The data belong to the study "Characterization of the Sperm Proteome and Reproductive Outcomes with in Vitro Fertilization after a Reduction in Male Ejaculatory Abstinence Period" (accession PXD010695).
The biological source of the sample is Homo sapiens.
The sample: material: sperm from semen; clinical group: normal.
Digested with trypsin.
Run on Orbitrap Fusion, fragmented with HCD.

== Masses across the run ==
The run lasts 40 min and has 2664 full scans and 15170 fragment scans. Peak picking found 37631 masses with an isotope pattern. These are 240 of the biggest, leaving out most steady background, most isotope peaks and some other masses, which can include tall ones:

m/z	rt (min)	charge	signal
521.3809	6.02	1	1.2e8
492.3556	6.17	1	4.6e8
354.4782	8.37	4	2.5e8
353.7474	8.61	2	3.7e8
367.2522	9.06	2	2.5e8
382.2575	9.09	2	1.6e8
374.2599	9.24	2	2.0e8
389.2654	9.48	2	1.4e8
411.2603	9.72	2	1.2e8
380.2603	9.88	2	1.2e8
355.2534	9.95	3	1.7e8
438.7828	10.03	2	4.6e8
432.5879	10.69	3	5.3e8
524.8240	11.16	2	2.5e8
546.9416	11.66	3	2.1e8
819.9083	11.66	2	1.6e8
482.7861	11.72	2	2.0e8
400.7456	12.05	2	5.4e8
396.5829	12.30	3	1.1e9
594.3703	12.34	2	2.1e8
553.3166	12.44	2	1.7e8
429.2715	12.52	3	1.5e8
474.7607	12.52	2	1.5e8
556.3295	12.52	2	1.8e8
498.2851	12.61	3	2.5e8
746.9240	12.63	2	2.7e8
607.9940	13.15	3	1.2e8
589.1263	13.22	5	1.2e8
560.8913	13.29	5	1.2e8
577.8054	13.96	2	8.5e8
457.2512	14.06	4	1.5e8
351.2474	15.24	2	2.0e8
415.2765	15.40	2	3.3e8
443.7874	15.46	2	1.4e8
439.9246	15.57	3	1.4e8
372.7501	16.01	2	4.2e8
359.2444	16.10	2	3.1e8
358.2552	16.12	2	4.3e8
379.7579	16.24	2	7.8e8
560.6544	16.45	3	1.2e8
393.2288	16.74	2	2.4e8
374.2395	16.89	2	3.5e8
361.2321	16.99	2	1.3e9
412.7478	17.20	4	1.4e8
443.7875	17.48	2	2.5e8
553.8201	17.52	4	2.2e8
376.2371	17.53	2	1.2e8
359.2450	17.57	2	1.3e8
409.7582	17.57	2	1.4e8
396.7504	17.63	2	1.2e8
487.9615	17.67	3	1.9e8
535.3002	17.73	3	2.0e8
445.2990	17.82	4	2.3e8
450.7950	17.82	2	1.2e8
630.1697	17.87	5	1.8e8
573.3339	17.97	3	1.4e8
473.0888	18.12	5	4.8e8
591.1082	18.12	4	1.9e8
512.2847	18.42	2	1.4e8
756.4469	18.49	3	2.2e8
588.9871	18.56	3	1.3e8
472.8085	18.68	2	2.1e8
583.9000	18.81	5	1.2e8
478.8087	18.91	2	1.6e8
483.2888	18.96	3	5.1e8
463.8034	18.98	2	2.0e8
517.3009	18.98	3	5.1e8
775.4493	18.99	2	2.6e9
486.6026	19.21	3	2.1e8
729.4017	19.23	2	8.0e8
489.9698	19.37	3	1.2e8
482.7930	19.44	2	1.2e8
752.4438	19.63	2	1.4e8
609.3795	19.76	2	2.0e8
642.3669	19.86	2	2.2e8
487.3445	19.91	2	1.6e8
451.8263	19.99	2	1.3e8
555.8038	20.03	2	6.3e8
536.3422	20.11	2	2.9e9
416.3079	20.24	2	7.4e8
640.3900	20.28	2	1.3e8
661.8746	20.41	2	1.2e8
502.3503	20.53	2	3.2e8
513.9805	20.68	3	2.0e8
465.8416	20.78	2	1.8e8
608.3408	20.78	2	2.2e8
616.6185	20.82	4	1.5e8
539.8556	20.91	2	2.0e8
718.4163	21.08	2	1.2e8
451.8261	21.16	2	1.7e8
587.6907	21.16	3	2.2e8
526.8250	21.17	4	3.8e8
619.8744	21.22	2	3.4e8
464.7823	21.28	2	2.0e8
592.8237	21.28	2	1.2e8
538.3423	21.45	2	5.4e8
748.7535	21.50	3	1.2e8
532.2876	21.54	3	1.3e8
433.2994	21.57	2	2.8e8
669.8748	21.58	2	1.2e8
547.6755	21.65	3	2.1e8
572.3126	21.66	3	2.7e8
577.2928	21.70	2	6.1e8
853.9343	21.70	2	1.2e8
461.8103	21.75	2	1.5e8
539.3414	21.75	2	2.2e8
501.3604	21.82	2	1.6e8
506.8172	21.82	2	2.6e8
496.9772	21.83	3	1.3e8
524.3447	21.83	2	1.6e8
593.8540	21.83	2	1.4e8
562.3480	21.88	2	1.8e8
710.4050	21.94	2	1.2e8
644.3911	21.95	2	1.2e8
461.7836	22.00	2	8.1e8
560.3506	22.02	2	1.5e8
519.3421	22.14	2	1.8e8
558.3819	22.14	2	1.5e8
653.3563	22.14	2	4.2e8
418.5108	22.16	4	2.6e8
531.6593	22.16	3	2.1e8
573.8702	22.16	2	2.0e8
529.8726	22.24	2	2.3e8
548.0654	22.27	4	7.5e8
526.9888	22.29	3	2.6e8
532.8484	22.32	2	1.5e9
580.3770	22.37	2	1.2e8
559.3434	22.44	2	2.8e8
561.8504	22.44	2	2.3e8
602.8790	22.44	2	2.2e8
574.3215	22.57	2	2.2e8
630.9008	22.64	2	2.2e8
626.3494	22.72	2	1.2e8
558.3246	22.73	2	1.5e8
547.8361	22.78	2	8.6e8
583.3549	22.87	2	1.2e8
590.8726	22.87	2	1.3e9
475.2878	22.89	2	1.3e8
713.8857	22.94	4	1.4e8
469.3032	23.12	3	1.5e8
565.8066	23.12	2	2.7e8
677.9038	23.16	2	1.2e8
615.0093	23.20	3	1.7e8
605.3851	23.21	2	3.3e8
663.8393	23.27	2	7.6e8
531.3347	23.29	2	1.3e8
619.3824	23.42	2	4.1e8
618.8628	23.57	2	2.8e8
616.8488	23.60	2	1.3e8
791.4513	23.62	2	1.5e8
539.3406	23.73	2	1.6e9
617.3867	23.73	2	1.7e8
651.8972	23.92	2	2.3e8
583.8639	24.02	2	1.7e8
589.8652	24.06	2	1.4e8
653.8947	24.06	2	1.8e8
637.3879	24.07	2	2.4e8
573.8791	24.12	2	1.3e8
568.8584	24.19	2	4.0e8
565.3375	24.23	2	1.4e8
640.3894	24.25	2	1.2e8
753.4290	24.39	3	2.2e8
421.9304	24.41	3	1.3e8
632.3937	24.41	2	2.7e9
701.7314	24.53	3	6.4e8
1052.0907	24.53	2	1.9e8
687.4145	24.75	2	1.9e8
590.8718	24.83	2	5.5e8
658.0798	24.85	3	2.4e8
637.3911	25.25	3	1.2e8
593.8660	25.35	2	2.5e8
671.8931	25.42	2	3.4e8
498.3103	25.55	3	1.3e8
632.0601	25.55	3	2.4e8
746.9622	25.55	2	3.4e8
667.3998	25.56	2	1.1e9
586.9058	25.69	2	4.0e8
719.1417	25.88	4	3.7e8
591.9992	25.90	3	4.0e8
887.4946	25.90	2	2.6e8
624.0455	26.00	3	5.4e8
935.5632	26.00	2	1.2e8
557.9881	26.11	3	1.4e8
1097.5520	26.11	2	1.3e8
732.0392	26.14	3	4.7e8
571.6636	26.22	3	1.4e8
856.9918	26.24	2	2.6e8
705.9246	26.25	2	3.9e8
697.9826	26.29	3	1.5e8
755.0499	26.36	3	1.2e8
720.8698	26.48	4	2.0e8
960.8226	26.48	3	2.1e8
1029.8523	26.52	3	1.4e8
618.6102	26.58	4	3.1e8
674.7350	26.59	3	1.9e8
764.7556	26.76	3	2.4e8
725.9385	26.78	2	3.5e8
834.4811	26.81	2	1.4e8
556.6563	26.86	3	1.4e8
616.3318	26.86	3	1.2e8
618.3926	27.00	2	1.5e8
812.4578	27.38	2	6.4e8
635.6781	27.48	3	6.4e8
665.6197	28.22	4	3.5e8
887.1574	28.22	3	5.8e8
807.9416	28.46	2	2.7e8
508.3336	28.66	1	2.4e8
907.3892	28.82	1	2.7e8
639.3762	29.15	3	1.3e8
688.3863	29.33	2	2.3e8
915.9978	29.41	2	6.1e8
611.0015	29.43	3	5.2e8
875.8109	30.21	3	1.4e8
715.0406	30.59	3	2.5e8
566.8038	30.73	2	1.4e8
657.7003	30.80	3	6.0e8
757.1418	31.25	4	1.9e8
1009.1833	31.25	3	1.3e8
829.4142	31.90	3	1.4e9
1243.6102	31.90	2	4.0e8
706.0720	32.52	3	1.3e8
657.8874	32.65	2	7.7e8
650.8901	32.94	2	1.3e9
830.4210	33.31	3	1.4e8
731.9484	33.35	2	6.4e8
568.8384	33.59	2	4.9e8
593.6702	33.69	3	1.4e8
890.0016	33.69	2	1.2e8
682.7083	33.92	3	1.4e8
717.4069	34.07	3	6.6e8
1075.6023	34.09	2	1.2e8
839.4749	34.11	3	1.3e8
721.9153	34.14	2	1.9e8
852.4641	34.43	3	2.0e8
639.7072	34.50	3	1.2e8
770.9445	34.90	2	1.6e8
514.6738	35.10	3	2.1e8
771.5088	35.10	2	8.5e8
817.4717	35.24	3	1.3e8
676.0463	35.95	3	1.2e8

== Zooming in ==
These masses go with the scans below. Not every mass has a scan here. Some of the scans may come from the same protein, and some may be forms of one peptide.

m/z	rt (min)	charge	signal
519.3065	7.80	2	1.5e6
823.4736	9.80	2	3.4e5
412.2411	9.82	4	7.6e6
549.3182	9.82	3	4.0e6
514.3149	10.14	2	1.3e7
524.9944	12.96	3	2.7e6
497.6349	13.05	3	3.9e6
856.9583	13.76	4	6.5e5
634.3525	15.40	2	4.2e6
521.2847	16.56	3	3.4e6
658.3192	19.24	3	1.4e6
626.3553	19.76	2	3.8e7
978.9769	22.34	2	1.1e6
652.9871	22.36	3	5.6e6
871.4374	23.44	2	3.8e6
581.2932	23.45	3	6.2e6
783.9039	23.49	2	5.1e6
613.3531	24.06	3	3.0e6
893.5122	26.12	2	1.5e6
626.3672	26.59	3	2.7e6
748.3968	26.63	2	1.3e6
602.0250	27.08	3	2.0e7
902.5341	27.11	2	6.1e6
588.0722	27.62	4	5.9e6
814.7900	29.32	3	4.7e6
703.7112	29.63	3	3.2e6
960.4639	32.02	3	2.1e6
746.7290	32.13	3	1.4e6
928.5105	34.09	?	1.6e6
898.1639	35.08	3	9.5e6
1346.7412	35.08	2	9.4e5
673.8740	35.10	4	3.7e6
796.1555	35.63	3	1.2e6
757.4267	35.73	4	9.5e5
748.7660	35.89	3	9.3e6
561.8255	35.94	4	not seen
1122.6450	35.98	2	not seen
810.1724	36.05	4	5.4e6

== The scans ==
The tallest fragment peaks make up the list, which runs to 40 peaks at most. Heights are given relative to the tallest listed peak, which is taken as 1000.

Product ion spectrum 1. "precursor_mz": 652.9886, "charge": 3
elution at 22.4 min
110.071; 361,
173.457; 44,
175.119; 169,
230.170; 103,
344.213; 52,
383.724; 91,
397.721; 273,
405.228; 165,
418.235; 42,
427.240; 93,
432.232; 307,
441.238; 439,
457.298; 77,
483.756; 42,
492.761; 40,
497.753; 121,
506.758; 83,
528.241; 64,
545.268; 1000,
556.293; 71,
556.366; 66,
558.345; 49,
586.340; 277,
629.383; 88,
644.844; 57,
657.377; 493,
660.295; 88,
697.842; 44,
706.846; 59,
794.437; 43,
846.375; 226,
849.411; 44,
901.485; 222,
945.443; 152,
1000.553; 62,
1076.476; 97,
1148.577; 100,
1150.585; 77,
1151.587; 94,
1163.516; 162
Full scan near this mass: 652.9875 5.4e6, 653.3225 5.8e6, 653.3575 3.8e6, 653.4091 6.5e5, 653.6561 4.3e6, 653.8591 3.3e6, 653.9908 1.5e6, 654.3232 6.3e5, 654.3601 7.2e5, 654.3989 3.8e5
Peaks accounted for: y5 at 545.268, b5 at 657.377, b7²⁺ at 441.238, imm H at 110.071, b7-H2O²⁺ at 432.232, b4 at 586.340, b6²⁺ at 397.721, y7 at 846.375, y1 at 175.119, y10 at 1163.516, y8 at 945.443, b8-H2O²⁺ at 497.753, cleaved tag at 230.170, y9 at 1076.476, a5 at 629.383, y6 at 660.295, b8²⁺ at 506.758, b3 at 457.298, b9²⁺ at 556.293, y5-NH3 at 528.241, b11²⁺ at 706.846, a4 at 558.345, b11-H2O²⁺ at 697.842, b6 at 794.437
First choice: [+229.1629]-LGGEAHSMVWDPSGER
Probability correct: 0.99
Protein: Aladin (AAAS, Q9NRG9)
Another precursor seems to contribute: [+229.1629]-NLVTEDVMR [z=2] - y3 at 405.228, b3 at 556.366, y7 at 849.411, b6 at 901.485, b7 at 1000.553

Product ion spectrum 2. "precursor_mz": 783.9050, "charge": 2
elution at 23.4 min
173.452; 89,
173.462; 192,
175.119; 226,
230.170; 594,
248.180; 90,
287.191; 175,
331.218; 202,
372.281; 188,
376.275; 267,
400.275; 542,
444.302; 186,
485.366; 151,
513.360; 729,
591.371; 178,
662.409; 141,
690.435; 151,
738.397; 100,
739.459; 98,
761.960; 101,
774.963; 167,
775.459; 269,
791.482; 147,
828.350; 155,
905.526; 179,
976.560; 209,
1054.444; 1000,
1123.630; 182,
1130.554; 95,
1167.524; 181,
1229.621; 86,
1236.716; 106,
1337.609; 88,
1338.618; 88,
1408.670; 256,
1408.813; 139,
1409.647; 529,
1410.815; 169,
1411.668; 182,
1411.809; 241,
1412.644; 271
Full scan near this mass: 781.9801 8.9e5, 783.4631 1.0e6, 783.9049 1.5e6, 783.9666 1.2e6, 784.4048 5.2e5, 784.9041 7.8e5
Peaks accounted for: y8 at 1054.444, b3 at 513.360, cleaved tag at 230.170, b2 at 400.275, y1 at 175.119, a2 at 372.281, y9 at 1167.524, b1 at 287.191, y6 at 828.350, a3 at 485.366, b5 at 739.459, b8 at 1130.554, b9 at 1229.621
First choice: [+229.1629]-GLIPEC[+57.0215]C[+57.0215]AVYR
Probability correct: 0.99
Protein: Serine/threonine-protein kinase B-raf (BRAF, P15056)

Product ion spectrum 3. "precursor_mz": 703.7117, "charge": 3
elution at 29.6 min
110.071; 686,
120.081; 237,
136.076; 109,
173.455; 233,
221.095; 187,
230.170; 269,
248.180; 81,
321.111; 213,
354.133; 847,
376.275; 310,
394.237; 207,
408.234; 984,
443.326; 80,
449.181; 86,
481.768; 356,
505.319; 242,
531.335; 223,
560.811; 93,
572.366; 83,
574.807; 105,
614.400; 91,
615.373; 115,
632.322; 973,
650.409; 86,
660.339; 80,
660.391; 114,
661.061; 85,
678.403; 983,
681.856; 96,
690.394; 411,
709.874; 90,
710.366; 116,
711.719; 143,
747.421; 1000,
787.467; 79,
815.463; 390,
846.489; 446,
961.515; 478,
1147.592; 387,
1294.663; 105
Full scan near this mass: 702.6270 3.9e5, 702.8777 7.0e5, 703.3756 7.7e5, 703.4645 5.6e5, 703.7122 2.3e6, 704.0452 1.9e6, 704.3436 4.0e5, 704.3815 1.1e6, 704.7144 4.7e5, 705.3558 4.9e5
Peaks accounted for: y5 at 747.421, b5²⁺ at 408.234, b4 at 678.403, b8²⁺ at 632.322, imm H at 110.071, y7 at 961.515, y6 at 846.489, y4 at 690.394, b5 at 815.463, y8 at 1147.592, b6²⁺ at 481.768, y1 at 376.275, cleaved tag at 230.170, y2 at 505.319, imm F at 120.081, b3 at 531.335, b10²⁺ at 710.366, y3-H2O at 615.373, b4-H2O at 660.391, b7²⁺ at 574.807, y9 at 1294.663, b9²⁺ at 681.856, int. FWD at 449.181, a4 at 650.409, a5 at 787.467
First choice: [+229.1629]-TVTFHFWDVGGQEK[+229.1629]
Probability correct: 0.99
Protein: ADP-ribosylation factor-like protein 4A (ARL4A, P40617)

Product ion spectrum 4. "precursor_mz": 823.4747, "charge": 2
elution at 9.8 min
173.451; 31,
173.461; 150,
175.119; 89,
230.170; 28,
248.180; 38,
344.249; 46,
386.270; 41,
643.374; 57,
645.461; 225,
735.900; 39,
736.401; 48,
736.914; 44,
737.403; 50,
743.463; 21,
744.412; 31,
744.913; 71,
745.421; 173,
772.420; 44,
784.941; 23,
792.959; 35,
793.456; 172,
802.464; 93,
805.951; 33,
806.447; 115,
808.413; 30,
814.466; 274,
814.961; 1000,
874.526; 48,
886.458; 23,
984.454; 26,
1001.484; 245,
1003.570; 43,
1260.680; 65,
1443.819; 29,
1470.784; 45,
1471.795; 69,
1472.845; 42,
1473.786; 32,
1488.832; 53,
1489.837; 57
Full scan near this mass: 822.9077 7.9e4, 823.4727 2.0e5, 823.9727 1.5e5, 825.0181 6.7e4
Peaks accounted for: prec-NH3²⁺ at 814.961, prec-H2O²⁺ at 814.466, b6 at 1001.484, y3 at 645.461, y1 at 175.119, y8 at 1260.680, b3 at 643.374, y5 at 874.526, b4 at 772.420, y6 at 1003.570, b1 at 386.270, cleaved tag at 230.170, b6-NH3 at 984.454, b5 at 886.458, y4-NH3 at 743.463
First choice: [+229.1629]-RQEENDK[+229.1629]LR
Probability correct: 0.99
Protein: Spectrin alpha chain, non-erythrocytic 1 (SPTAN1, Q13813)

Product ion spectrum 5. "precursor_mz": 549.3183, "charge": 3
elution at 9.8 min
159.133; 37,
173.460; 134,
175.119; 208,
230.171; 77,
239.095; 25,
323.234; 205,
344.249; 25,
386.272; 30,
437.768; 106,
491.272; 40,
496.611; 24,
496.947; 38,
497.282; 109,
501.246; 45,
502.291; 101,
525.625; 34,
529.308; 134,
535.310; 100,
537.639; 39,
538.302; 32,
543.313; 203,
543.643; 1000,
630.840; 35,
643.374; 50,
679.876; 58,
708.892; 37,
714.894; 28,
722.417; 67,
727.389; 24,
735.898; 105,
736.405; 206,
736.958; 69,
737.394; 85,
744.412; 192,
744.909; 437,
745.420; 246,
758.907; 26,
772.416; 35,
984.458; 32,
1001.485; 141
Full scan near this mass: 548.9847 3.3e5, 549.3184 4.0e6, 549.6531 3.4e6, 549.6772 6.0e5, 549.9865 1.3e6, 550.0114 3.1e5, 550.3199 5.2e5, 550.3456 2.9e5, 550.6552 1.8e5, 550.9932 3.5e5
Same neutral mass as scan 4, at another charge and at about the same time. The peaks in common include scan 4's b1, b3, b4, b6 and y1.
Peaks accounted for: prec-NH3³⁺ at 543.643, y1 at 175.119, y3²⁺ at 323.234, prec-H2O³⁺ at 543.313, b6 at 1001.485, y5²⁺ at 437.768, y6²⁺ at 502.291, cleaved tag at 230.171, b7²⁺ at 679.876, b3 at 643.374, b6²⁺ at 501.246, y8²⁺ at 630.840, b4 at 772.416, b6-NH3 at 984.458, b1 at 386.272
First choice: [+229.1629]-RQEENDK[+229.1629]LR
Probability correct: 0.99
Protein: Spectrin alpha chain, non-erythrocytic 1 (SPTAN1, Q13813)

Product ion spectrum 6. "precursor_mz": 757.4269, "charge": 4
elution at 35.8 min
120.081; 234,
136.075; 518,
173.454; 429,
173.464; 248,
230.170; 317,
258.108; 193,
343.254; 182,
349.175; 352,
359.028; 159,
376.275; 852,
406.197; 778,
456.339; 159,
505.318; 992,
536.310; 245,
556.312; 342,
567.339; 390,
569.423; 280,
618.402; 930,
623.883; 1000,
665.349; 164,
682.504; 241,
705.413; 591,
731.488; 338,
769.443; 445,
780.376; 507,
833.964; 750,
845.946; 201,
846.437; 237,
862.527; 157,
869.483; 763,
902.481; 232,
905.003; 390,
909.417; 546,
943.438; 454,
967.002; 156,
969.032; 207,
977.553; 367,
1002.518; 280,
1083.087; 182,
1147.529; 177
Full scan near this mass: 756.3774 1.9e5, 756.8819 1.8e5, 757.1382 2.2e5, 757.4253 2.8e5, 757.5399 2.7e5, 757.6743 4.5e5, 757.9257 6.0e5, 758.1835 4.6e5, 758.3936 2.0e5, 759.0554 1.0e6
Peaks accounted for: b7²⁺ at 623.883, y2 at 505.318, y3 at 618.402, y1 at 376.275, b11²⁺ at 869.483, b10²⁺ at 833.964, b8²⁺ at 705.413, imm Y at 136.075, b9²⁺ at 769.443, b12²⁺ at 905.003, b6²⁺ at 567.339, y6 at 977.553, y4 at 731.488, cleaved tag at 230.170, imm F at 120.081, b13²⁺ at 969.032, int. QE at 258.108, b15²⁺ at 1083.087, y5 at 862.527
First choice: [+229.1629]-K[+229.1629]AEAFQLYQEAAQLDMLLEK[+229.1629]
Probability correct: 0.99
Protein: Flotillin-1 (FLOT1, O75955)

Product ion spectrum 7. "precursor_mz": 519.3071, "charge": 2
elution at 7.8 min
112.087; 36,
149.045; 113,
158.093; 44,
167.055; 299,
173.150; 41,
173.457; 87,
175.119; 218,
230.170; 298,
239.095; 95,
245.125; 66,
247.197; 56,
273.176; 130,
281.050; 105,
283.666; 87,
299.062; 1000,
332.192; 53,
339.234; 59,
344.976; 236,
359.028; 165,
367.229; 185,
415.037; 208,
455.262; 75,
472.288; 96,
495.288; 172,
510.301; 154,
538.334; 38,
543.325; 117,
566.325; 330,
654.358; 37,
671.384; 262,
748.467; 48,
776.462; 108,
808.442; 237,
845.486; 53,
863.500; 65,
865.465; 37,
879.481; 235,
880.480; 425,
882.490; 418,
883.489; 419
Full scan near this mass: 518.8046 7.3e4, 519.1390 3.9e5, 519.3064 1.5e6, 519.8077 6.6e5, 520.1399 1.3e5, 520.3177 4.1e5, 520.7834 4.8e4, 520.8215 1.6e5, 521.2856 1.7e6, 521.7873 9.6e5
Peaks accounted for: b3 at 566.325, cleaved tag at 230.170, y6 at 671.384, y1 at 175.119, b1 at 367.229, b2 at 495.288, prec-H2O²⁺ at 510.301, y5 at 543.325, b5 at 776.462, y4 at 472.288, y4-NH3 at 455.262, y2-NH3 at 245.125, b6 at 863.500, a1 at 339.234, b4²⁺ at 332.192, b6-H2O at 845.486, a5 at 748.467, y1-NH3 at 158.093, a3 at 538.334, y6-NH3 at 654.358, imm R-NH3 at 112.087
First choice: [+229.1629]-HQAPLSR
Probability correct: 0.99
Protein: Protein SPMIP7 (SPMIP7, A4D263)

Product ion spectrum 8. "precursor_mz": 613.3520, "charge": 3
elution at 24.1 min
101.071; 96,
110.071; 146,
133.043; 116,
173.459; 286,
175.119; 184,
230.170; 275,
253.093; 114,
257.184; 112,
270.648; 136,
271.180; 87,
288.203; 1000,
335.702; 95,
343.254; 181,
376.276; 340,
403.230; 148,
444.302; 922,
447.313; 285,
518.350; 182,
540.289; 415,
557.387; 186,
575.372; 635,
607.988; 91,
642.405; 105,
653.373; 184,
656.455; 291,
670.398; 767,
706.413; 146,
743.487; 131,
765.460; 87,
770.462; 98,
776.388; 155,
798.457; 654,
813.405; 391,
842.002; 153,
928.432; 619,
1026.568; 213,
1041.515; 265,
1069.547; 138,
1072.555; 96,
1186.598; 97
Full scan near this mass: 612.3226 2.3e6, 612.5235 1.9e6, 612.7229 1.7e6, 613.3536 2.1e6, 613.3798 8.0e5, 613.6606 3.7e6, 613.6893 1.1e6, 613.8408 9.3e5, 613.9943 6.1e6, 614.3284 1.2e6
Peaks accounted for: b2 at 444.302, y4 at 575.372, y1 at 376.276, b4 at 656.455, y2 at 447.313, cleaved tag at 230.170, b3 at 557.387, y3 at 518.350, b1 at 343.254, y5 at 706.413, b5 at 743.487
First choice: [+229.1629]-ITLVSSGSGTMGAAK[+229.1629]
Probability correct: 0.99
Protein: Flotillin-1 (FLOT1, O75955)

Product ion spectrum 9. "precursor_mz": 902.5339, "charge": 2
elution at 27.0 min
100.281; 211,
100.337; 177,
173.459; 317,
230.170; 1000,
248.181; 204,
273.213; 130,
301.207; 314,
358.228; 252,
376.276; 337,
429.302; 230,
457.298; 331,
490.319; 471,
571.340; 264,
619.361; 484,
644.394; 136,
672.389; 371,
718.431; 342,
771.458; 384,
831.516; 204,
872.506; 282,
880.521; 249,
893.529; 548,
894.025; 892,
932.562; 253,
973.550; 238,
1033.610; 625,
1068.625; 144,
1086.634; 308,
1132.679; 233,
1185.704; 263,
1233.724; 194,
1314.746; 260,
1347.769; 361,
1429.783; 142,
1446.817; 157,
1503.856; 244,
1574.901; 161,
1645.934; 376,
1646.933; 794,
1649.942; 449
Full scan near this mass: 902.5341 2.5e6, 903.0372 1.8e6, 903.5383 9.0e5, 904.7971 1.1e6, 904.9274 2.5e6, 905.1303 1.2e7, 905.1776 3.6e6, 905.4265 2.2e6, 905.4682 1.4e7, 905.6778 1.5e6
Peaks accounted for: cleaved tag at 230.170, prec-NH3²⁺ at 894.025, y7 at 1033.610, prec-H2O²⁺ at 893.529, y3 at 619.361, y2 at 490.319, b6 at 771.458, b5 at 672.389, y10 at 1347.769, y4 at 718.431, y1 at 376.276, b3 at 457.298, b1 at 301.207, b9 at 1086.634, b7 at 872.506, b4 at 571.340, b10 at 1185.704, b11 at 1314.746, y6 at 932.562, b2 at 358.228, y12 at 1503.856, b8 at 973.550, y8 at 1132.679, a3 at 429.302, y5 at 831.516, y9 at 1233.724, b9-H2O at 1068.625, a5 at 644.394, a1 at 273.213
First choice: [+229.1629]-AGVNTVTTLVENK[+229.1629]
Probability correct: 0.99
Protein: Large ribosomal subunit protein eL8 (RPL7A, P62424)

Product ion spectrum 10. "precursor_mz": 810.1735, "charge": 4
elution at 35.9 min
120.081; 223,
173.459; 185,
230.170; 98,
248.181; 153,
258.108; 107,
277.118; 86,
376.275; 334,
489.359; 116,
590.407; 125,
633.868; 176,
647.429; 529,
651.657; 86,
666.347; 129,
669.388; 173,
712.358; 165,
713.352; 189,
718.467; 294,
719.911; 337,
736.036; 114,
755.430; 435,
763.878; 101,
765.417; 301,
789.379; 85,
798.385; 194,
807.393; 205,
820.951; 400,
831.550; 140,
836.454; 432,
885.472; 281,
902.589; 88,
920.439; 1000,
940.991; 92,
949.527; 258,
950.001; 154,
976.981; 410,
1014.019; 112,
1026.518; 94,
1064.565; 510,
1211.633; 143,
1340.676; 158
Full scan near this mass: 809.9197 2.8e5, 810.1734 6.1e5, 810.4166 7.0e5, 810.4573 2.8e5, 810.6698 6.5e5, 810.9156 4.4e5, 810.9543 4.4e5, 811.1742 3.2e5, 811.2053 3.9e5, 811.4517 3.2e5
Peaks accounted for: none made
First choice: none found
Part of the spectrum fits: [+229.1629]-NDANPETHAFVTSPEIVTALAIAGTLK[+229.1629] [z=4] - y1 at 376.275, y2 at 489.359, y3 at 590.407, y4 at 647.429, y5 at 718.467, y6 at 831.550, y7 at 902.589

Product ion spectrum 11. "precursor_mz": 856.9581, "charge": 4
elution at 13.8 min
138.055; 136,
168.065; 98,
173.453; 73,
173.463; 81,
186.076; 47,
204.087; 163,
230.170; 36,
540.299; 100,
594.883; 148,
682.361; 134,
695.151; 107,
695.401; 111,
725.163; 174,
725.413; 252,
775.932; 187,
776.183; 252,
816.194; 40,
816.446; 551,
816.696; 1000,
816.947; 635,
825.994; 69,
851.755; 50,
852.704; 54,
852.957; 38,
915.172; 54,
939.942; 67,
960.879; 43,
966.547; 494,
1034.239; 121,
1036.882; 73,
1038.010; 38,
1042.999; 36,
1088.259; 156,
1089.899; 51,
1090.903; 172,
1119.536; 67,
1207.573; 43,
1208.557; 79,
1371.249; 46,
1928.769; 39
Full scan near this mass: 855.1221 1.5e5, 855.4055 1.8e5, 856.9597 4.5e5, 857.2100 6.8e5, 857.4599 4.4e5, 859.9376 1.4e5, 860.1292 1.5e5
Peaks accounted for: none made
First choice: unidentified

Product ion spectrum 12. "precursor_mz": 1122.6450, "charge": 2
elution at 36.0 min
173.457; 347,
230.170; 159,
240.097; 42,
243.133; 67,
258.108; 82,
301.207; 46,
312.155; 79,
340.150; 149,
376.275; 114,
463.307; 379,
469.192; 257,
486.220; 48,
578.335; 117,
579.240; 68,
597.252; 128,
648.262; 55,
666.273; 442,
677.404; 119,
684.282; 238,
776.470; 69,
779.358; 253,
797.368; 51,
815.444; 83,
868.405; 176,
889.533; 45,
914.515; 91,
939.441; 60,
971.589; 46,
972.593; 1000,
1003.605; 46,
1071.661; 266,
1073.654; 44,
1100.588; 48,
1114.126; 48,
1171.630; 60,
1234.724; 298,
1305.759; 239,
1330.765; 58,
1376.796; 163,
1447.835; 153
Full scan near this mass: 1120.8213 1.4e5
Peaks accounted for: y2 at 463.307, cleaved tag at 230.170, y1 at 376.275, b7 at 914.515, b6 at 815.444, b9 at 1171.630, y10 at 1330.765, b8 at 1100.588, prec-NH3²⁺ at 1114.126, b1 at 301.207, y6 at 889.533, y8 at 1073.654
First choice: [+229.1629]-ALSQGEVWAALNQALSK[+229.1629]
Probability correct: 0.99
Protein: Isoform 4 of IQ domain-containing protein N (IQCN, Q9H0B3-4)

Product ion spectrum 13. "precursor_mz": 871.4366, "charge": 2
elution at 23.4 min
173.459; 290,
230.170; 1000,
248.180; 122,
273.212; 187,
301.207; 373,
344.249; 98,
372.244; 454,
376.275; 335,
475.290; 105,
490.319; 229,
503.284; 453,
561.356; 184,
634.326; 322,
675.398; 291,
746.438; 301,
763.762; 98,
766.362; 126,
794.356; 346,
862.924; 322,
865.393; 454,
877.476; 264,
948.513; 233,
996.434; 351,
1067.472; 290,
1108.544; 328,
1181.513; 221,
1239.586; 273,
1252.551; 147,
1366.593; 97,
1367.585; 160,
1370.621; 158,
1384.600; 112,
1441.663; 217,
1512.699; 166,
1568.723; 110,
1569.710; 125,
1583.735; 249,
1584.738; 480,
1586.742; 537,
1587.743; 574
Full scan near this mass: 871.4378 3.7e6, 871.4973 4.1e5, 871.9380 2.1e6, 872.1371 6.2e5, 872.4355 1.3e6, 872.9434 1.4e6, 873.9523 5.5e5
Peaks accounted for: cleaved tag at 230.170, b2 at 372.244, b6 at 865.393, b3 at 503.284, b1 at 301.207, b7 at 996.434, b5 at 794.356, y1 at 376.275, y8 at 1108.544, prec-NH3²⁺ at 862.924, b4 at 634.326, y5 at 746.438, y4 at 675.398, b8 at 1067.472, y9 at 1239.586, y6 at 877.476, y7 at 948.513, y2 at 490.319, b9 at 1181.513, y11 at 1441.663, a1 at 273.212, y3 at 561.356, b11 iso1 at 1367.585, y10 at 1370.621, b10 at 1252.551, a5 at 766.362, a3 at 475.290, a2 at 344.249, b11 at 1366.593
First choice: [+229.1629]-AAMMC[+57.0215]AMANANK[+229.1629]
Probability correct: 0.99
Protein: RIB43A-like with coiled-coils protein 1 (RIBC1, Q8N443)

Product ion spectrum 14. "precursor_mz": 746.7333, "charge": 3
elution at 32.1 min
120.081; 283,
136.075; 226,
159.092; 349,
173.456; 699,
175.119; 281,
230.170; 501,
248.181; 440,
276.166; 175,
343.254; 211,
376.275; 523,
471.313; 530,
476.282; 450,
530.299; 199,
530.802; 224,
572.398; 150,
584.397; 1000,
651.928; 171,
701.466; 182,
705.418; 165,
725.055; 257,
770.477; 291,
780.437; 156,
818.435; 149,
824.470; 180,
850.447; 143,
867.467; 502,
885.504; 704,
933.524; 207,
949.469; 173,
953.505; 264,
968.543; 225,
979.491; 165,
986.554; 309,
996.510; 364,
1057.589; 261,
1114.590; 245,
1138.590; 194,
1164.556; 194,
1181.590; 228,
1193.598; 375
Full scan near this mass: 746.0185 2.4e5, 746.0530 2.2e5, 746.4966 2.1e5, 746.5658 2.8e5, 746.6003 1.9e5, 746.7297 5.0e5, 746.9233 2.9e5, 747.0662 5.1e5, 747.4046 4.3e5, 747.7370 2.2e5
Peaks accounted for: b3 at 584.397, b5 at 885.504, b2 at 471.313, y7 at 867.467, cleaved tag at 230.170, y4 at 476.282, y8 at 996.510, imm W at 159.092, b6 at 986.554, b4 at 770.477, imm F at 120.081, y1 at 175.119, b7 at 1057.589, y10 at 1181.590, b6-H2O at 968.543, b1 at 343.254, y10-NH3 at 1164.556, y2 at 276.166, y8-NH3 at 979.491, y6 at 780.437, y7-NH3 at 850.447
First choice: [+229.1629]-LQIWDTAGQESFR[+0.9840]SITR
Probability correct: 0.90
Protein: Ras-related protein Rab-2A (RAB2A, P61019) (or a close relative)

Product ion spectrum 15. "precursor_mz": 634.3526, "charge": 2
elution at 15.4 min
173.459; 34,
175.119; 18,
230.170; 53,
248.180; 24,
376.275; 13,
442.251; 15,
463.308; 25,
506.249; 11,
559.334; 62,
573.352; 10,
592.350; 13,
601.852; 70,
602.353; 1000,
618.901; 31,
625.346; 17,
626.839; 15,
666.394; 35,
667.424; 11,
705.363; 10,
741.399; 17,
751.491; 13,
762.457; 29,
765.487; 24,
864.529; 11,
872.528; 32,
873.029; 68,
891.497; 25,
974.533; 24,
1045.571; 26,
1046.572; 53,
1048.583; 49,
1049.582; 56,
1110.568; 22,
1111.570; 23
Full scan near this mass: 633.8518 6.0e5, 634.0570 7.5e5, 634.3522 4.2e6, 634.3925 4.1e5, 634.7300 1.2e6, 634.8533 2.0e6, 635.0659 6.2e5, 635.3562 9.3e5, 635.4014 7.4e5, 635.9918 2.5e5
Peaks accounted for: prec-CH4SO²⁺ at 602.353, cleaved tag at 230.170, y5 at 762.457, y2 at 463.308, y6 at 891.497, prec-H2O²⁺ at 625.346, b5-CH4SO at 741.399, b2-CH4SO at 442.251, y1 at 376.275, y3 at 592.350, b2 at 506.249
First choice: [+229.1629]-M[+15.9949]EGLESK[+229.1629]
Probability correct: 0.85
Not ruled out: something unlisted (confidence 0.15)
Protein: Cylicin-1 (CYLC1, P35663)

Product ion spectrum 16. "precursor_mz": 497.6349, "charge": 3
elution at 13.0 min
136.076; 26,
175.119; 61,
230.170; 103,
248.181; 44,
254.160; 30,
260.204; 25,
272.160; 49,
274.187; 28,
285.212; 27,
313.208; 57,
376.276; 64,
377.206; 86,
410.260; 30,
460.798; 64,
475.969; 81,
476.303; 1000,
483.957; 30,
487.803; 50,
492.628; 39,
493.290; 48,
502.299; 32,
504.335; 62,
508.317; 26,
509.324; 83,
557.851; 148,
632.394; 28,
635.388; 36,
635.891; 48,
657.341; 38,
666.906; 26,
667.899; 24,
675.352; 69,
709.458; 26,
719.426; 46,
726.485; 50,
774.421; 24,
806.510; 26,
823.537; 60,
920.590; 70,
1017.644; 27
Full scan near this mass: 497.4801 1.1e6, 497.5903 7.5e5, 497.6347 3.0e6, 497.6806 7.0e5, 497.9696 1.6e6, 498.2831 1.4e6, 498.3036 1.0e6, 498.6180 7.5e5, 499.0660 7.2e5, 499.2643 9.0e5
Peaks accounted for: prec-CH4SO³⁺ at 476.303, y8²⁺ at 557.851, cleaved tag at 230.170, b1 at 377.206, y7²⁺ at 509.324, y6 at 920.590, y6²⁺ at 460.798, y1 at 175.119, y5 at 823.537, y4 at 726.485, y2-H2O at 254.160, b2-CH4SO at 410.260, y7 at 1017.644, y4-NH3 at 709.458, y5-NH3 at 806.510
First choice: [+229.1629]-M[+15.9949]PPPPPK[+229.1629]PR
Probability correct: 0.99
Protein: Cylicin-1 (CYLC1, P35663)
Another precursor seems to contribute: [+229.1629]-EQTSVSGAQK[+229.1629] [z=3] - y1 at 376.276, y2 at 504.335, y4 at 632.394, b4 at 675.352, y5 at 719.426, b5 at 774.421

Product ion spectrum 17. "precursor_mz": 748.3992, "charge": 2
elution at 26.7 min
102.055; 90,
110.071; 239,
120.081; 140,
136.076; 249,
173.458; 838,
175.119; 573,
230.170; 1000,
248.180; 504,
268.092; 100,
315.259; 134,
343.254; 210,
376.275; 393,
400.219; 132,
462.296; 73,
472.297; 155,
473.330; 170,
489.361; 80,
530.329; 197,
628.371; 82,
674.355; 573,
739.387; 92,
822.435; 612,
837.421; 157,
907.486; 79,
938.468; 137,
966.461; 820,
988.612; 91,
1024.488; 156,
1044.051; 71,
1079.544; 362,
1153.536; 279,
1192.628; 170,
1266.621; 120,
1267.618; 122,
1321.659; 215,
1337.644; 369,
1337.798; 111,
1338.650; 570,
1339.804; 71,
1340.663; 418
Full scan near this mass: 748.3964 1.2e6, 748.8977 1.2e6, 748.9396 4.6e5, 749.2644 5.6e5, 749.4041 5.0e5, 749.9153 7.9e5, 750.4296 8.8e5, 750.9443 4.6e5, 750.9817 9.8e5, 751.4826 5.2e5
Peaks accounted for: cleaved tag at 230.170, b6 at 966.461, y6 at 822.435, y1 at 175.119, b4 at 674.355, b7 at 1079.544, y9 at 1153.536, imm Y at 136.076, b1 at 343.254, y4 at 530.329, b8 at 1192.628, b5 at 837.421, y8 at 1024.488, b2 at 472.297, a6 at 938.468, a1 at 315.259, y3-NH3 at 400.219, prec-H2O²⁺ at 739.387, imm E at 102.055
First choice: [+229.1629]-LESDYEILER
Probability correct: 0.99
Protein: Isoleucine--tRNA ligase, cytoplasmic (IARS1, P41252)

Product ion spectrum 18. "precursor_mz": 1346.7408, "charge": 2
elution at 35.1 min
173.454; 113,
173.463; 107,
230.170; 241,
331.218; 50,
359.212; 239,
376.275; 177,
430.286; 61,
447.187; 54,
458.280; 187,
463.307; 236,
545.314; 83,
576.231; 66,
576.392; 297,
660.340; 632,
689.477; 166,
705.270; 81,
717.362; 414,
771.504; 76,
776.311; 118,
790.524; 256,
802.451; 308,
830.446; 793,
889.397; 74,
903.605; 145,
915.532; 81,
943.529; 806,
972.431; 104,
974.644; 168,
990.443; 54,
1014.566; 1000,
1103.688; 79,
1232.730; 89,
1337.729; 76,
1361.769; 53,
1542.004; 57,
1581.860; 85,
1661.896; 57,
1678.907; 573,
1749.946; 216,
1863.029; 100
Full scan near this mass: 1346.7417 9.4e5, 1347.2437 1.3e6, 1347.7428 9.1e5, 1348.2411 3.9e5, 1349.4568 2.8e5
Peaks accounted for: b8 at 1014.566, b7 at 943.529, b6 at 830.446, b4 at 660.340, y13 at 1678.907, b5 at 717.362, a6 at 802.451, y3 at 576.392, y5 at 790.524, cleaved tag at 230.170, b1 at 359.212, y2 at 463.307, y14 at 1749.946, b2 at 458.280, y1 at 376.275, y7 at 974.644, y4 at 689.477, y6 at 903.605, y15 at 1863.029, y9 at 1232.730, y12 at 1581.860, b3 at 545.314, int. PGYEEE at 705.270, a7 at 915.532, y8 at 1103.688, prec-H2O²⁺ at 1337.729, int. PGYEE at 576.231, a2 at 430.286, y13-NH3 at 1661.896, int. PGYE at 447.187, y10 at 1361.769, a1 at 331.218
First choice: [+229.1629]-EVSDGIIAPGYEEEALTILSK[+229.1629]
Probability correct: 0.99
Protein: Bifunctional purine biosynthesis protein ATIC (ATIC, P31939)

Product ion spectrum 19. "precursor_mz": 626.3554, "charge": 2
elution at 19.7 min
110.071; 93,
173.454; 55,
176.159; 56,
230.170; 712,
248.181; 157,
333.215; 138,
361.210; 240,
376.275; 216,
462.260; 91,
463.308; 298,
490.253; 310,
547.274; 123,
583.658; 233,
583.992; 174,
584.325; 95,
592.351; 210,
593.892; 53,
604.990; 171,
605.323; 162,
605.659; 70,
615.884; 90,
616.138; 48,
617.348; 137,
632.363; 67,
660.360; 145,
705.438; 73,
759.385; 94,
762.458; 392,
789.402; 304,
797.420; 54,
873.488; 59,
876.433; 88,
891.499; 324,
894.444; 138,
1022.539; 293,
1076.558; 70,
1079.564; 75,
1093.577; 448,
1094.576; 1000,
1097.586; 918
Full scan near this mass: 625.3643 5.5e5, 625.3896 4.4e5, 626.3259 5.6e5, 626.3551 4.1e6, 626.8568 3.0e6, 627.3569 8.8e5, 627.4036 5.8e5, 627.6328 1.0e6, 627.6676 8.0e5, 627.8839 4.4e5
Against scan 15, the neutral mass is about 15.99 Da lighter. Shared peaks include that scan's y1, y2, y3, y5 and y6. Shifted by that mass: that scan's b2 to 490.253.
Peaks accounted for: cleaved tag at 230.170, y5 at 762.458, y6 at 891.499, b2 at 490.253, b5 at 789.402, y2 at 463.308, b1 at 361.210, y1 at 376.275, y3 at 592.351, b4 at 660.360, a1 at 333.215, prec-H2O²⁺ at 617.348, b3 at 547.274, a2 at 462.260, b6 at 876.433, y4 at 705.438, a4 at 632.363, y6-H2O at 873.488
First choice: [+229.1629]-MEGLESK[+229.1629]
Probability correct: 0.99
Protein: Cylicin-1 (CYLC1, P35663)

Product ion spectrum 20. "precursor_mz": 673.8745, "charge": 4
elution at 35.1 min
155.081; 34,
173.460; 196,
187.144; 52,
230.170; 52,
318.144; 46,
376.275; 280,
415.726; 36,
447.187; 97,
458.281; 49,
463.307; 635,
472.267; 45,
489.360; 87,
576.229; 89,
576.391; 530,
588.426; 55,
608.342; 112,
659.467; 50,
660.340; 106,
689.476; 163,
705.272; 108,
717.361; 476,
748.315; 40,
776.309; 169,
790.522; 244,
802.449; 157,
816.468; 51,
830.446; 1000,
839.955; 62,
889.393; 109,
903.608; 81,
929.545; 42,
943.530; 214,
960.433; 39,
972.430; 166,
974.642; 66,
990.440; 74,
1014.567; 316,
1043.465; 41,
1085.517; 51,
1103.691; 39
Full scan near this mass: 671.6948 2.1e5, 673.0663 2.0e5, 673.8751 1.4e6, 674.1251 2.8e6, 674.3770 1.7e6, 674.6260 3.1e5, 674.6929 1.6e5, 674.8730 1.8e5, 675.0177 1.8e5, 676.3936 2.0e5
The same neutral mass as scan 18, in a different charge state and at about the same time. Shared peaks include scan 18's y1, y2, y3, y4, y5, y6, y7 and y8.
Peaks accounted for: b6 at 830.446, y2 at 463.307, y3 at 576.391, b5 at 717.361, b8 at 1014.567, y1 at 376.275, y5 at 790.522, b7 at 943.530, y4 at 689.476, a6 at 802.449, int. PGYEEE at 705.272, b4 at 660.340, int. PGYE at 447.187, int. PGYEE at 576.229, y6 at 903.608, y7 at 974.642, y13²⁺ at 839.955, cleaved tag at 230.170, b2 at 458.281, int. PGY at 318.144, y8 at 1103.691, int. PG at 155.081
First choice: [+229.1629]-EVSDGIIAPGYEEEALTILSK[+229.1629]
Probability correct: 0.99
Protein: Bifunctional purine biosynthesis protein ATIC (ATIC, P31939)

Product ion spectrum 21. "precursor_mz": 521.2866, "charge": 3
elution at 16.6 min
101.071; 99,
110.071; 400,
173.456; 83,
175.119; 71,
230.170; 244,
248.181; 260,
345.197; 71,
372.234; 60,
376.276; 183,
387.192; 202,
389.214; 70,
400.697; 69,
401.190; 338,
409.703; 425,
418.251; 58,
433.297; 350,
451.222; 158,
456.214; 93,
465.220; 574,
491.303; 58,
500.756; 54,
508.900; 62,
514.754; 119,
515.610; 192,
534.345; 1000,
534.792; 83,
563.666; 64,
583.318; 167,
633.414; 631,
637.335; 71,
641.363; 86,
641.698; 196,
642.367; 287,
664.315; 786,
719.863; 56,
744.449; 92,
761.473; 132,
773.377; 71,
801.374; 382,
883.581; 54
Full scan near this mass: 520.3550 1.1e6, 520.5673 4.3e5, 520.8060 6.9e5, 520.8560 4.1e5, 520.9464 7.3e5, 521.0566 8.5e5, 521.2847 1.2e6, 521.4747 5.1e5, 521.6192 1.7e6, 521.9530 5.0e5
Peaks accounted for: none made
First choice: unassigned

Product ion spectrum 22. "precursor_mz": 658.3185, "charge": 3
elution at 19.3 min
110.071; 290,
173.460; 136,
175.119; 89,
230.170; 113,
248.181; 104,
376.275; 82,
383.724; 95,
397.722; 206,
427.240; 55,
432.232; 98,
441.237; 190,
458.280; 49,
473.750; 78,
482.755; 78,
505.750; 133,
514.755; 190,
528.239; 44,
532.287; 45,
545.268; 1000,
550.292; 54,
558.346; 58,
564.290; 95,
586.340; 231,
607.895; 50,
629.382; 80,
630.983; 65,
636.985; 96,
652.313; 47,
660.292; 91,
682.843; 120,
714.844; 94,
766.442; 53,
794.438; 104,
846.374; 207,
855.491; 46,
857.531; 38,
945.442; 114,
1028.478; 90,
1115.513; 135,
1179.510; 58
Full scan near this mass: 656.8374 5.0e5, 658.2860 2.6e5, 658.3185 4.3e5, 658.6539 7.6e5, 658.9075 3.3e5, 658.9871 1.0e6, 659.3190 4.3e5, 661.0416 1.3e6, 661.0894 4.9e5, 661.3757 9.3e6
Compared with scan 1, the neutral mass is about 15.99 Da heavier. Shared peaks include that scan's b6, b6²⁺, b7²⁺, y1, y5, y6, y7 and y8. Moved by the same mass, divided by the ion's charge: that scan's b8²⁺ to 514.755, b9²⁺ to 564.290, b11²⁺ to 714.844, y10 to 1179.510.
Peaks accounted for: y5 at 545.268, imm H at 110.071, b4 at 586.340, y7 at 846.374, b6²⁺ at 397.722, b7²⁺ at 441.237, b8²⁺ at 514.755, y10-CH4SO at 1115.513, b8-H2O²⁺ at 505.750, y8 at 945.442, cleaved tag at 230.170, b6 at 794.438, b7-H2O²⁺ at 432.232, prec-CH4SO³⁺ at 636.985, b9²⁺ at 564.290, b11²⁺ at 714.844, y6 at 660.292, y9-CH4SO at 1028.478, y1 at 175.119, a4 at 558.346, y10 at 1179.510, a6 at 766.442, prec-H2O³⁺ at 652.313, y5-NH3 at 528.239
First choice: [+229.1629]-LGGEAHSM[+15.9949]VWDPSGER
Probability correct: 0.99
Protein: Aladin (AAAS, Q9NRG9)

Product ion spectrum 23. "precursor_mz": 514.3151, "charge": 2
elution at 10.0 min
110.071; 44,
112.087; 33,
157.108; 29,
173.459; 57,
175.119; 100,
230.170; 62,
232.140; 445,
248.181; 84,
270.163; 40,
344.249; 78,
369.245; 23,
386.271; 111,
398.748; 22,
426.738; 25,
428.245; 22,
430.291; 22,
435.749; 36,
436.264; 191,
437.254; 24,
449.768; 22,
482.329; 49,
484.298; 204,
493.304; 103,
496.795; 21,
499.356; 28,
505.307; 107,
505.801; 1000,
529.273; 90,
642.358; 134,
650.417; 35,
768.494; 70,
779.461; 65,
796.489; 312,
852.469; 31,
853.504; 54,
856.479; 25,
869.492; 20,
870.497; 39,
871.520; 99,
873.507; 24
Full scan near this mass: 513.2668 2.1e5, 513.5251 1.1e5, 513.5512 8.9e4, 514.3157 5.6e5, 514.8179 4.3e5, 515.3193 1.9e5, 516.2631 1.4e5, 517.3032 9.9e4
Peaks accounted for: prec-NH3²⁺ at 505.801, y2 at 232.140, b5 at 796.489, y6 at 642.358, b1 at 386.271, prec-H2O²⁺ at 505.307, y1 at 175.119, y5 at 529.273, a5 at 768.494, b5-NH3 at 779.461, cleaved tag at 230.170, b6 at 853.504, b2-NH3 at 482.329, b4-NH3 at 650.417, imm R-NH3 at 112.087, y1-H2O at 157.108, b2 at 499.356, b5²⁺ at 398.748
First choice: [+229.1629]-RIPAEGR
Probability correct: 0.85
Not ruled out: something unlisted (confidence 0.15)
Protein: Glyoxylate reductase/hydroxypyruvate reductase (GRHPR, Q9UBQ7)

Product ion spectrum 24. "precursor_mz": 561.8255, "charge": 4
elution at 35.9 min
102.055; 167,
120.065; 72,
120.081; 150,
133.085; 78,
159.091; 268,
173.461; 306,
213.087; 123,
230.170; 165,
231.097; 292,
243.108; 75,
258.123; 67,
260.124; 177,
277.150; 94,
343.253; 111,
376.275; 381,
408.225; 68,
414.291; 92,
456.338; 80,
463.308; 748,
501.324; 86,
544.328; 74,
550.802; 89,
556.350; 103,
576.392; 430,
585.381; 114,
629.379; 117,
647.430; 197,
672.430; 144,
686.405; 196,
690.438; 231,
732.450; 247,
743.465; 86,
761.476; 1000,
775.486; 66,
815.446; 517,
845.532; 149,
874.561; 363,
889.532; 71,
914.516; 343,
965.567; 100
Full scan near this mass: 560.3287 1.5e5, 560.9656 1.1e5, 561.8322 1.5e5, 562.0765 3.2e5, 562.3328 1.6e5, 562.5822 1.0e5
The same neutral mass as scan 12, in a different charge state and at about the same time. Shared peaks include scan 12's b6, b7, y1, y2 and y6.
Peaks accounted for: y2 at 463.308, b6 at 815.446, y3 at 576.392, y1 at 376.275, b7 at 914.516, imm W at 159.091, y4 at 647.430, b5 at 686.405, imm E at 102.055, cleaved tag at 230.170, b4 at 629.379, b2 at 414.291, b3 at 501.324, int. NQ at 243.108, y6 at 889.532, int. WA at 258.123, y5 at 775.486
First choice: [+229.1629]-ALSQGEVWAALNQALSK[+229.1629]
Probability correct: 0.99
Protein: Isoform 4 of IQ domain-containing protein N (IQCN, Q9H0B3-4)

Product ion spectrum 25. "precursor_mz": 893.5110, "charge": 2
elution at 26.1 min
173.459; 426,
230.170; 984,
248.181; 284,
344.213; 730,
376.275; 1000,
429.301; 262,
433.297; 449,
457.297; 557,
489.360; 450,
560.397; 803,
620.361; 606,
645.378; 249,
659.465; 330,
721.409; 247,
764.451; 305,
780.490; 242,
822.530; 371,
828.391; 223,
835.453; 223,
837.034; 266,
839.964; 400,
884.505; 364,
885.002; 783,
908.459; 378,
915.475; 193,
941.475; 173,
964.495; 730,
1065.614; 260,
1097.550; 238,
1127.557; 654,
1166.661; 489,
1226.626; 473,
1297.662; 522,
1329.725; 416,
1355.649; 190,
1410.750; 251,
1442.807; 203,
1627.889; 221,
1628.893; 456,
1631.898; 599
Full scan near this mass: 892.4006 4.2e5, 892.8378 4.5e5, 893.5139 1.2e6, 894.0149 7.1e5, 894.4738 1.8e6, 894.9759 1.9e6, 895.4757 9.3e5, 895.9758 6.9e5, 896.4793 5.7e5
Peaks accounted for: y1 at 376.275, cleaved tag at 230.170, y3 at 560.397, prec-NH3²⁺ at 885.002, b1 at 344.213, b6 at 964.495, b7 at 1127.557, b3 at 620.361, b2 at 457.297, b9 at 1297.662, y8 at 1166.661, b8 at 1226.626, y2 at 489.360, y9 at 1329.725, y5 at 822.530, prec-H2O²⁺ at 884.505, y4 at 659.465, a2 at 429.301, y7 at 1065.614, b10 at 1410.750, b4 at 721.409, b5 at 835.453, y10 at 1442.807
First choice: [+229.1629]-NLYTNEYVAIK[+229.1629]
Probability correct: 0.99
Protein: Casein kinase I isoform gamma-1 (CSNK1G1, Q9HCP0) (or a close relative)

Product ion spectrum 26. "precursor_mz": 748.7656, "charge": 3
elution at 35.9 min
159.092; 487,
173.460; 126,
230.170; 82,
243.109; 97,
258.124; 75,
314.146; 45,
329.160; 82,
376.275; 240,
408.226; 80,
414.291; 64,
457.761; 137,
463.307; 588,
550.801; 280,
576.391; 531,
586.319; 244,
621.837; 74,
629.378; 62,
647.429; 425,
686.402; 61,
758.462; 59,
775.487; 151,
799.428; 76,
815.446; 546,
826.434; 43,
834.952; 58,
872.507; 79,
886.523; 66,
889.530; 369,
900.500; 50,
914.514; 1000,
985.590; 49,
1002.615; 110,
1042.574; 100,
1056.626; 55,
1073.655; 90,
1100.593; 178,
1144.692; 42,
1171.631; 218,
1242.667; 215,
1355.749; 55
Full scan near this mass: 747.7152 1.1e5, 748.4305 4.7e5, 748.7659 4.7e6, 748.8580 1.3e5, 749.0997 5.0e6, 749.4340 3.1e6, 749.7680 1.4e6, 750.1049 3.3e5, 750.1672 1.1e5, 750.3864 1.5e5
Same neutral mass as scan 12, in a different charge state and at about the same time. The peaks in common include scan 12's b6, b7, b8, b9, y1, y2, y6 and y8.
Peaks accounted for: b7 at 914.514, y2 at 463.307, b6 at 815.446, y3 at 576.391, imm W at 159.092, y4 at 647.429, y6 at 889.530, y1 at 376.275, b9 at 1171.631, b10 at 1242.667, b8 at 1100.593, y5 at 775.487, y7 at 1002.615, int. NQ at 243.109, y8 at 1073.655, cleaved tag at 230.170, int. WAA at 329.160, y6-NH3 at 872.507, int. WA at 258.124, a7 at 886.523, b2 at 414.291, b4 at 629.378, b5 at 686.402, y5-NH3 at 758.462, y8-NH3 at 1056.626, b11 at 1355.749, y7-NH3 at 985.590, int. NQA at 314.146, y9 at 1144.692
First choice: [+229.1629]-ALSQGEVWAALNQALSK[+229.1629]
Probability correct: 0.99
Protein: Isoform 4 of IQ domain-containing protein N (IQCN, Q9H0B3-4)

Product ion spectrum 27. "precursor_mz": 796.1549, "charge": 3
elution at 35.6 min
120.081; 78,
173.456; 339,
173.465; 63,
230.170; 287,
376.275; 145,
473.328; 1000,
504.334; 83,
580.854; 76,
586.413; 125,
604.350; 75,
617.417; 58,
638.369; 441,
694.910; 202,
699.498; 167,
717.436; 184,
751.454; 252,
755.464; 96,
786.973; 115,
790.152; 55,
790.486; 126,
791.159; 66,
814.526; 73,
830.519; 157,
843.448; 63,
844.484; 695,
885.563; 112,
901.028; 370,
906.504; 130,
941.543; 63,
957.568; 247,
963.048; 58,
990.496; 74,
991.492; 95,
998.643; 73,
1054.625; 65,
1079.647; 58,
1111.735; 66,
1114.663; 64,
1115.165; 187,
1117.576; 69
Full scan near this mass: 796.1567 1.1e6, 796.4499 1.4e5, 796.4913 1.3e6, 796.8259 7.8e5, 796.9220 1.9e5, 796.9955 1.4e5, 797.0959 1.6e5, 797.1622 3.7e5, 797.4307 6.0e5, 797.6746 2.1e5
Peaks accounted for: y2 at 473.328, b10²⁺ at 844.484, b11²⁺ at 901.028, cleaved tag at 230.170, b12²⁺ at 957.568, y4 at 699.498, y1 at 376.275, prec-NH3³⁺ at 790.486, y3 at 586.413, imm F at 120.081, prec-H2O³⁺ at 790.152
First choice: [+229.1629]-SK[+229.1629]YRSLSYPFLLPK[+229.1629]
Probability correct: 0.85
Not ruled out: something unlisted (confidence 0.15)
Protein: Phospholipase D1 (PLD1, Q13393)

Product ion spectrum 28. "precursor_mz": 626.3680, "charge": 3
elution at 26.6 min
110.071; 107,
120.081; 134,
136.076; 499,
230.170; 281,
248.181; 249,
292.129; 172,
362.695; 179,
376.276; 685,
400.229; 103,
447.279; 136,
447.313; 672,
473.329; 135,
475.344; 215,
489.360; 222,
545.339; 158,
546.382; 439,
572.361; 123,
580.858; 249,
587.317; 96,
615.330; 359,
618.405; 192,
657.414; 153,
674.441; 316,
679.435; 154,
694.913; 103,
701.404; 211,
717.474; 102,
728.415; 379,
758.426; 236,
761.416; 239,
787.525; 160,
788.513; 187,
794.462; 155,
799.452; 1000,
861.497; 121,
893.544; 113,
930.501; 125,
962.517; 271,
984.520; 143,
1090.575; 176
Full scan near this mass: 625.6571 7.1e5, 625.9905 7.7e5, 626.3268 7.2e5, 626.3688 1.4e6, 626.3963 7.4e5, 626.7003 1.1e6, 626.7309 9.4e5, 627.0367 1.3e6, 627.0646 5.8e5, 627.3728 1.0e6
Peaks accounted for: b6 at 799.452, y1 at 376.276, y2 at 447.313, imm Y at 136.076, y3 at 546.382, b5 at 728.415, b4 at 615.330, y4 at 674.441, cleaved tag at 230.170, b7 at 962.517, b8 at 1090.575, int. YQ at 292.129, y5 at 787.525, y4-NH3 at 657.414
First choice: [+229.1629]-AQADLAYQLQVAK[+229.1629]
Probability correct: 0.99
Protein: Flotillin-1 (FLOT1, O75955)

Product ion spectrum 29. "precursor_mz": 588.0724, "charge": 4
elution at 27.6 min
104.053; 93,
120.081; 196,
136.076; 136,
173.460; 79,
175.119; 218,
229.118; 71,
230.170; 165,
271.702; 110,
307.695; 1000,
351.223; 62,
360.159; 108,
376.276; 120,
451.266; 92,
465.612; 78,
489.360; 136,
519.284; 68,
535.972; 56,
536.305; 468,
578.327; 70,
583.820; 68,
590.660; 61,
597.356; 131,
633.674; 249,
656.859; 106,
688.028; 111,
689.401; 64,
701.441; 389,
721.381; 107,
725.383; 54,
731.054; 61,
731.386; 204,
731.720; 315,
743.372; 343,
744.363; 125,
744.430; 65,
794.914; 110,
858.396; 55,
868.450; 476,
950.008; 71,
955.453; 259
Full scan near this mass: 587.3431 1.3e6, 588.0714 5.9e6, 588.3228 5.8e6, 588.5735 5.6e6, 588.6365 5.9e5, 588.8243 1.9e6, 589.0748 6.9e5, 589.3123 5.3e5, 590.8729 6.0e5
Peaks accounted for: b3²⁺ at 307.695, y11²⁺ at 868.450, b9³⁺ at 536.305, y5 at 743.372, y7 at 955.453, b11³⁺ at 633.674, y1 at 175.119, imm F at 120.081, cleaved tag at 230.170, imm Y at 136.076, b3-NH3 at 597.356, b12³⁺ at 688.028, y10²⁺ at 794.914, y9²⁺ at 721.381, y8²⁺ at 656.859, y3 at 451.266, b7³⁺ at 465.612, b11²⁺ at 950.008, int. LD at 229.118, prec-NH3⁴⁺ at 583.820, b6²⁺ at 519.284, b4-NH3 at 744.430, b7-NH3²⁺ at 689.401, b10³⁺ at 590.660, y6 at 858.396
First choice: [+229.1629]-RLDFFEK[+229.1629]PDYEYLR
Probability correct: 0.99
Protein: Casein kinase I isoform gamma-1 (CSNK1G1, Q9HCP0)

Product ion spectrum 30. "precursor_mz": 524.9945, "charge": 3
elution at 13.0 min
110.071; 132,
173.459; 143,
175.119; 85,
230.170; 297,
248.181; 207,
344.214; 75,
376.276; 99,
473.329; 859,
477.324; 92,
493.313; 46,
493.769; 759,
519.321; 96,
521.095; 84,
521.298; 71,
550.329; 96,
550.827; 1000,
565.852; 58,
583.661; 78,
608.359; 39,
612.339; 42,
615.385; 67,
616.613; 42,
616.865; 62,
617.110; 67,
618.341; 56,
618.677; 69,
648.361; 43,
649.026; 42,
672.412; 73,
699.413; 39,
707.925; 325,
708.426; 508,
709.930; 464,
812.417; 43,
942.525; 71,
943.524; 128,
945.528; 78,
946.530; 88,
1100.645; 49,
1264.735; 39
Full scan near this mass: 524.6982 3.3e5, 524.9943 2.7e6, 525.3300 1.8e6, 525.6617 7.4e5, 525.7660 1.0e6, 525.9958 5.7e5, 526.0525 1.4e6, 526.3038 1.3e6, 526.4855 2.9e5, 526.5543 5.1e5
Peaks accounted for: b6²⁺ at 550.827, y2 at 473.329, cleaved tag at 230.170, y1 at 376.276, prec-NH3³⁺ at 519.321, b1 at 344.214, y7²⁺ at 615.385, y6²⁺ at 565.852, b6 at 1100.645, b5²⁺ at 493.313
First choice: [+229.1629]-NVGK[+229.1629]QDPK[+229.1629]
Probability correct: 0.99
Protein: 26S proteasome non-ATPase regulatory subunit 14 (PSMD14, O00487)

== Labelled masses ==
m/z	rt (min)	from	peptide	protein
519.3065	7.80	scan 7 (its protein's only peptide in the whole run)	[+229.1629]-HQAPLSR	SPMIP7 (rests on one peptide)
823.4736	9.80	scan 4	[+229.1629]-RQEENDK[+229.1629]LR	SPTAN1
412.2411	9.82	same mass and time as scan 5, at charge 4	[+229.1629]-RQEENDK[+229.1629]LR	SPTAN1
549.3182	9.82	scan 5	[+229.1629]-RQEENDK[+229.1629]LR	SPTAN1
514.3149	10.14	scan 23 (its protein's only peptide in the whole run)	[+229.1629]-RIPAEGR	GRHPR (rests on one peptide)
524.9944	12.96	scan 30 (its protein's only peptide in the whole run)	[+229.1629]-NVGK[+229.1629]QDPK[+229.1629]	PSMD14 (rests on one peptide)
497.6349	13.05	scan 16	[+229.1629]-M[+15.9949]PPPPPK[+229.1629]PR	CYLC1
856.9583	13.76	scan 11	no label	-
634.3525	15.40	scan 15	[+229.1629]-M[+15.9949]EGLESK[+229.1629]	CYLC1
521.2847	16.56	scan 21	no label	-
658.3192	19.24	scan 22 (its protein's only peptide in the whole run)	[+229.1629]-LGGEAHSM[+15.9949]VWDPSGER	AAAS (rests on one peptide)
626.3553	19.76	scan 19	[+229.1629]-MEGLESK[+229.1629]	CYLC1
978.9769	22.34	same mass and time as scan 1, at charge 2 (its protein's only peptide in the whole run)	[+229.1629]-LGGEAHSMVWDPSGER	AAAS (rests on one peptide)
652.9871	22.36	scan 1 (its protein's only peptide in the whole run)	[+229.1629]-LGGEAHSMVWDPSGER	AAAS (rests on one peptide)
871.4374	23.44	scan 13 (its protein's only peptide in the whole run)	[+229.1629]-AAMMC[+57.0215]AMANANK[+229.1629]	RIBC1 (rests on one peptide)
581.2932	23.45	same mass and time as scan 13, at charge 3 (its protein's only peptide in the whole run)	[+229.1629]-AAMMC[+57.0215]AMANANK[+229.1629]	RIBC1 (rests on one peptide)
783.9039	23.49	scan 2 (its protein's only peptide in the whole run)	[+229.1629]-GLIPEC[+57.0215]C[+57.0215]AVYR	BRAF (rests on one peptide)
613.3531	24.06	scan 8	[+229.1629]-ITLVSSGSGTMGAAK[+229.1629]	FLOT1
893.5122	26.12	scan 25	[+229.1629]-NLYTNEYVAIK[+229.1629]	CSNK1G1 (or a close relative)
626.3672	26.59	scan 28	[+229.1629]-AQADLAYQLQVAK[+229.1629]	FLOT1
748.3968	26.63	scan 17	[+229.1629]-LESDYEILER	IARS1
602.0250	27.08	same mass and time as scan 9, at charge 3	[+229.1629]-AGVNTVTTLVENK[+229.1629]	RPL7A
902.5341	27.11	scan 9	[+229.1629]-AGVNTVTTLVENK[+229.1629]	RPL7A
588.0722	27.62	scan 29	[+229.1629]-RLDFFEK[+229.1629]PDYEYLR	CSNK1G1
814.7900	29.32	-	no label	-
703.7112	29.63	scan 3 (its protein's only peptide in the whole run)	[+229.1629]-TVTFHFWDVGGQEK[+229.1629]	ARL4A (rests on one peptide)
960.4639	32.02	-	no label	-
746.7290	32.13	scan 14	[+229.1629]-LQIWDTAGQESFR[+0.9840]SITR	RAB2A (or a close relative)
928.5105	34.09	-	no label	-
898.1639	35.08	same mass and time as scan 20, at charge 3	[+229.1629]-EVSDGIIAPGYEEEALTILSK[+229.1629]	ATIC
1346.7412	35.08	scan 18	[+229.1629]-EVSDGIIAPGYEEEALTILSK[+229.1629]	ATIC
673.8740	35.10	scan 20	[+229.1629]-EVSDGIIAPGYEEEALTILSK[+229.1629]	ATIC
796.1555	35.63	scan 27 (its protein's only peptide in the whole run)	[+229.1629]-SK[+229.1629]YRSLSYPFLLPK[+229.1629]	PLD1 (rests on one peptide)
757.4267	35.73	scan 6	[+229.1629]-K[+229.1629]AEAFQLYQEAAQLDMLLEK[+229.1629]	FLOT1
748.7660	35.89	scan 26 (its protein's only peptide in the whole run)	[+229.1629]-ALSQGEVWAALNQALSK[+229.1629]	IQCN (rests on one peptide)
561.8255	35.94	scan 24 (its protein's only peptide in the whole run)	[+229.1629]-ALSQGEVWAALNQALSK[+229.1629]	IQCN (rests on one peptide)
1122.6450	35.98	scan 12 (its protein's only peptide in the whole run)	[+229.1629]-ALSQGEVWAALNQALSK[+229.1629]	IQCN (rests on one peptide)
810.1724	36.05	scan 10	no label	-

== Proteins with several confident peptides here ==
- Scans 6, 8 and 28: 3 peptides of Flotillin-1 (FLOT1, O75955). These scans cover residues 232-244, 341-360 and 378-392 of its 427 residues.
- Scans 15, 16 and 19: 2 peptides of Cylicin-1 (CYLC1, P35663). These scans cover residues 570-576 and 629-637 of its 651 residues.
- Scans 25 and 29: 2 peptides of Casein kinase I isoform gamma-1 (CSNK1G1, Q9HCP0). These scans cover residues 63-73 and 295-308 of its 422 residues. 1 of the peptides could also come from a close relative.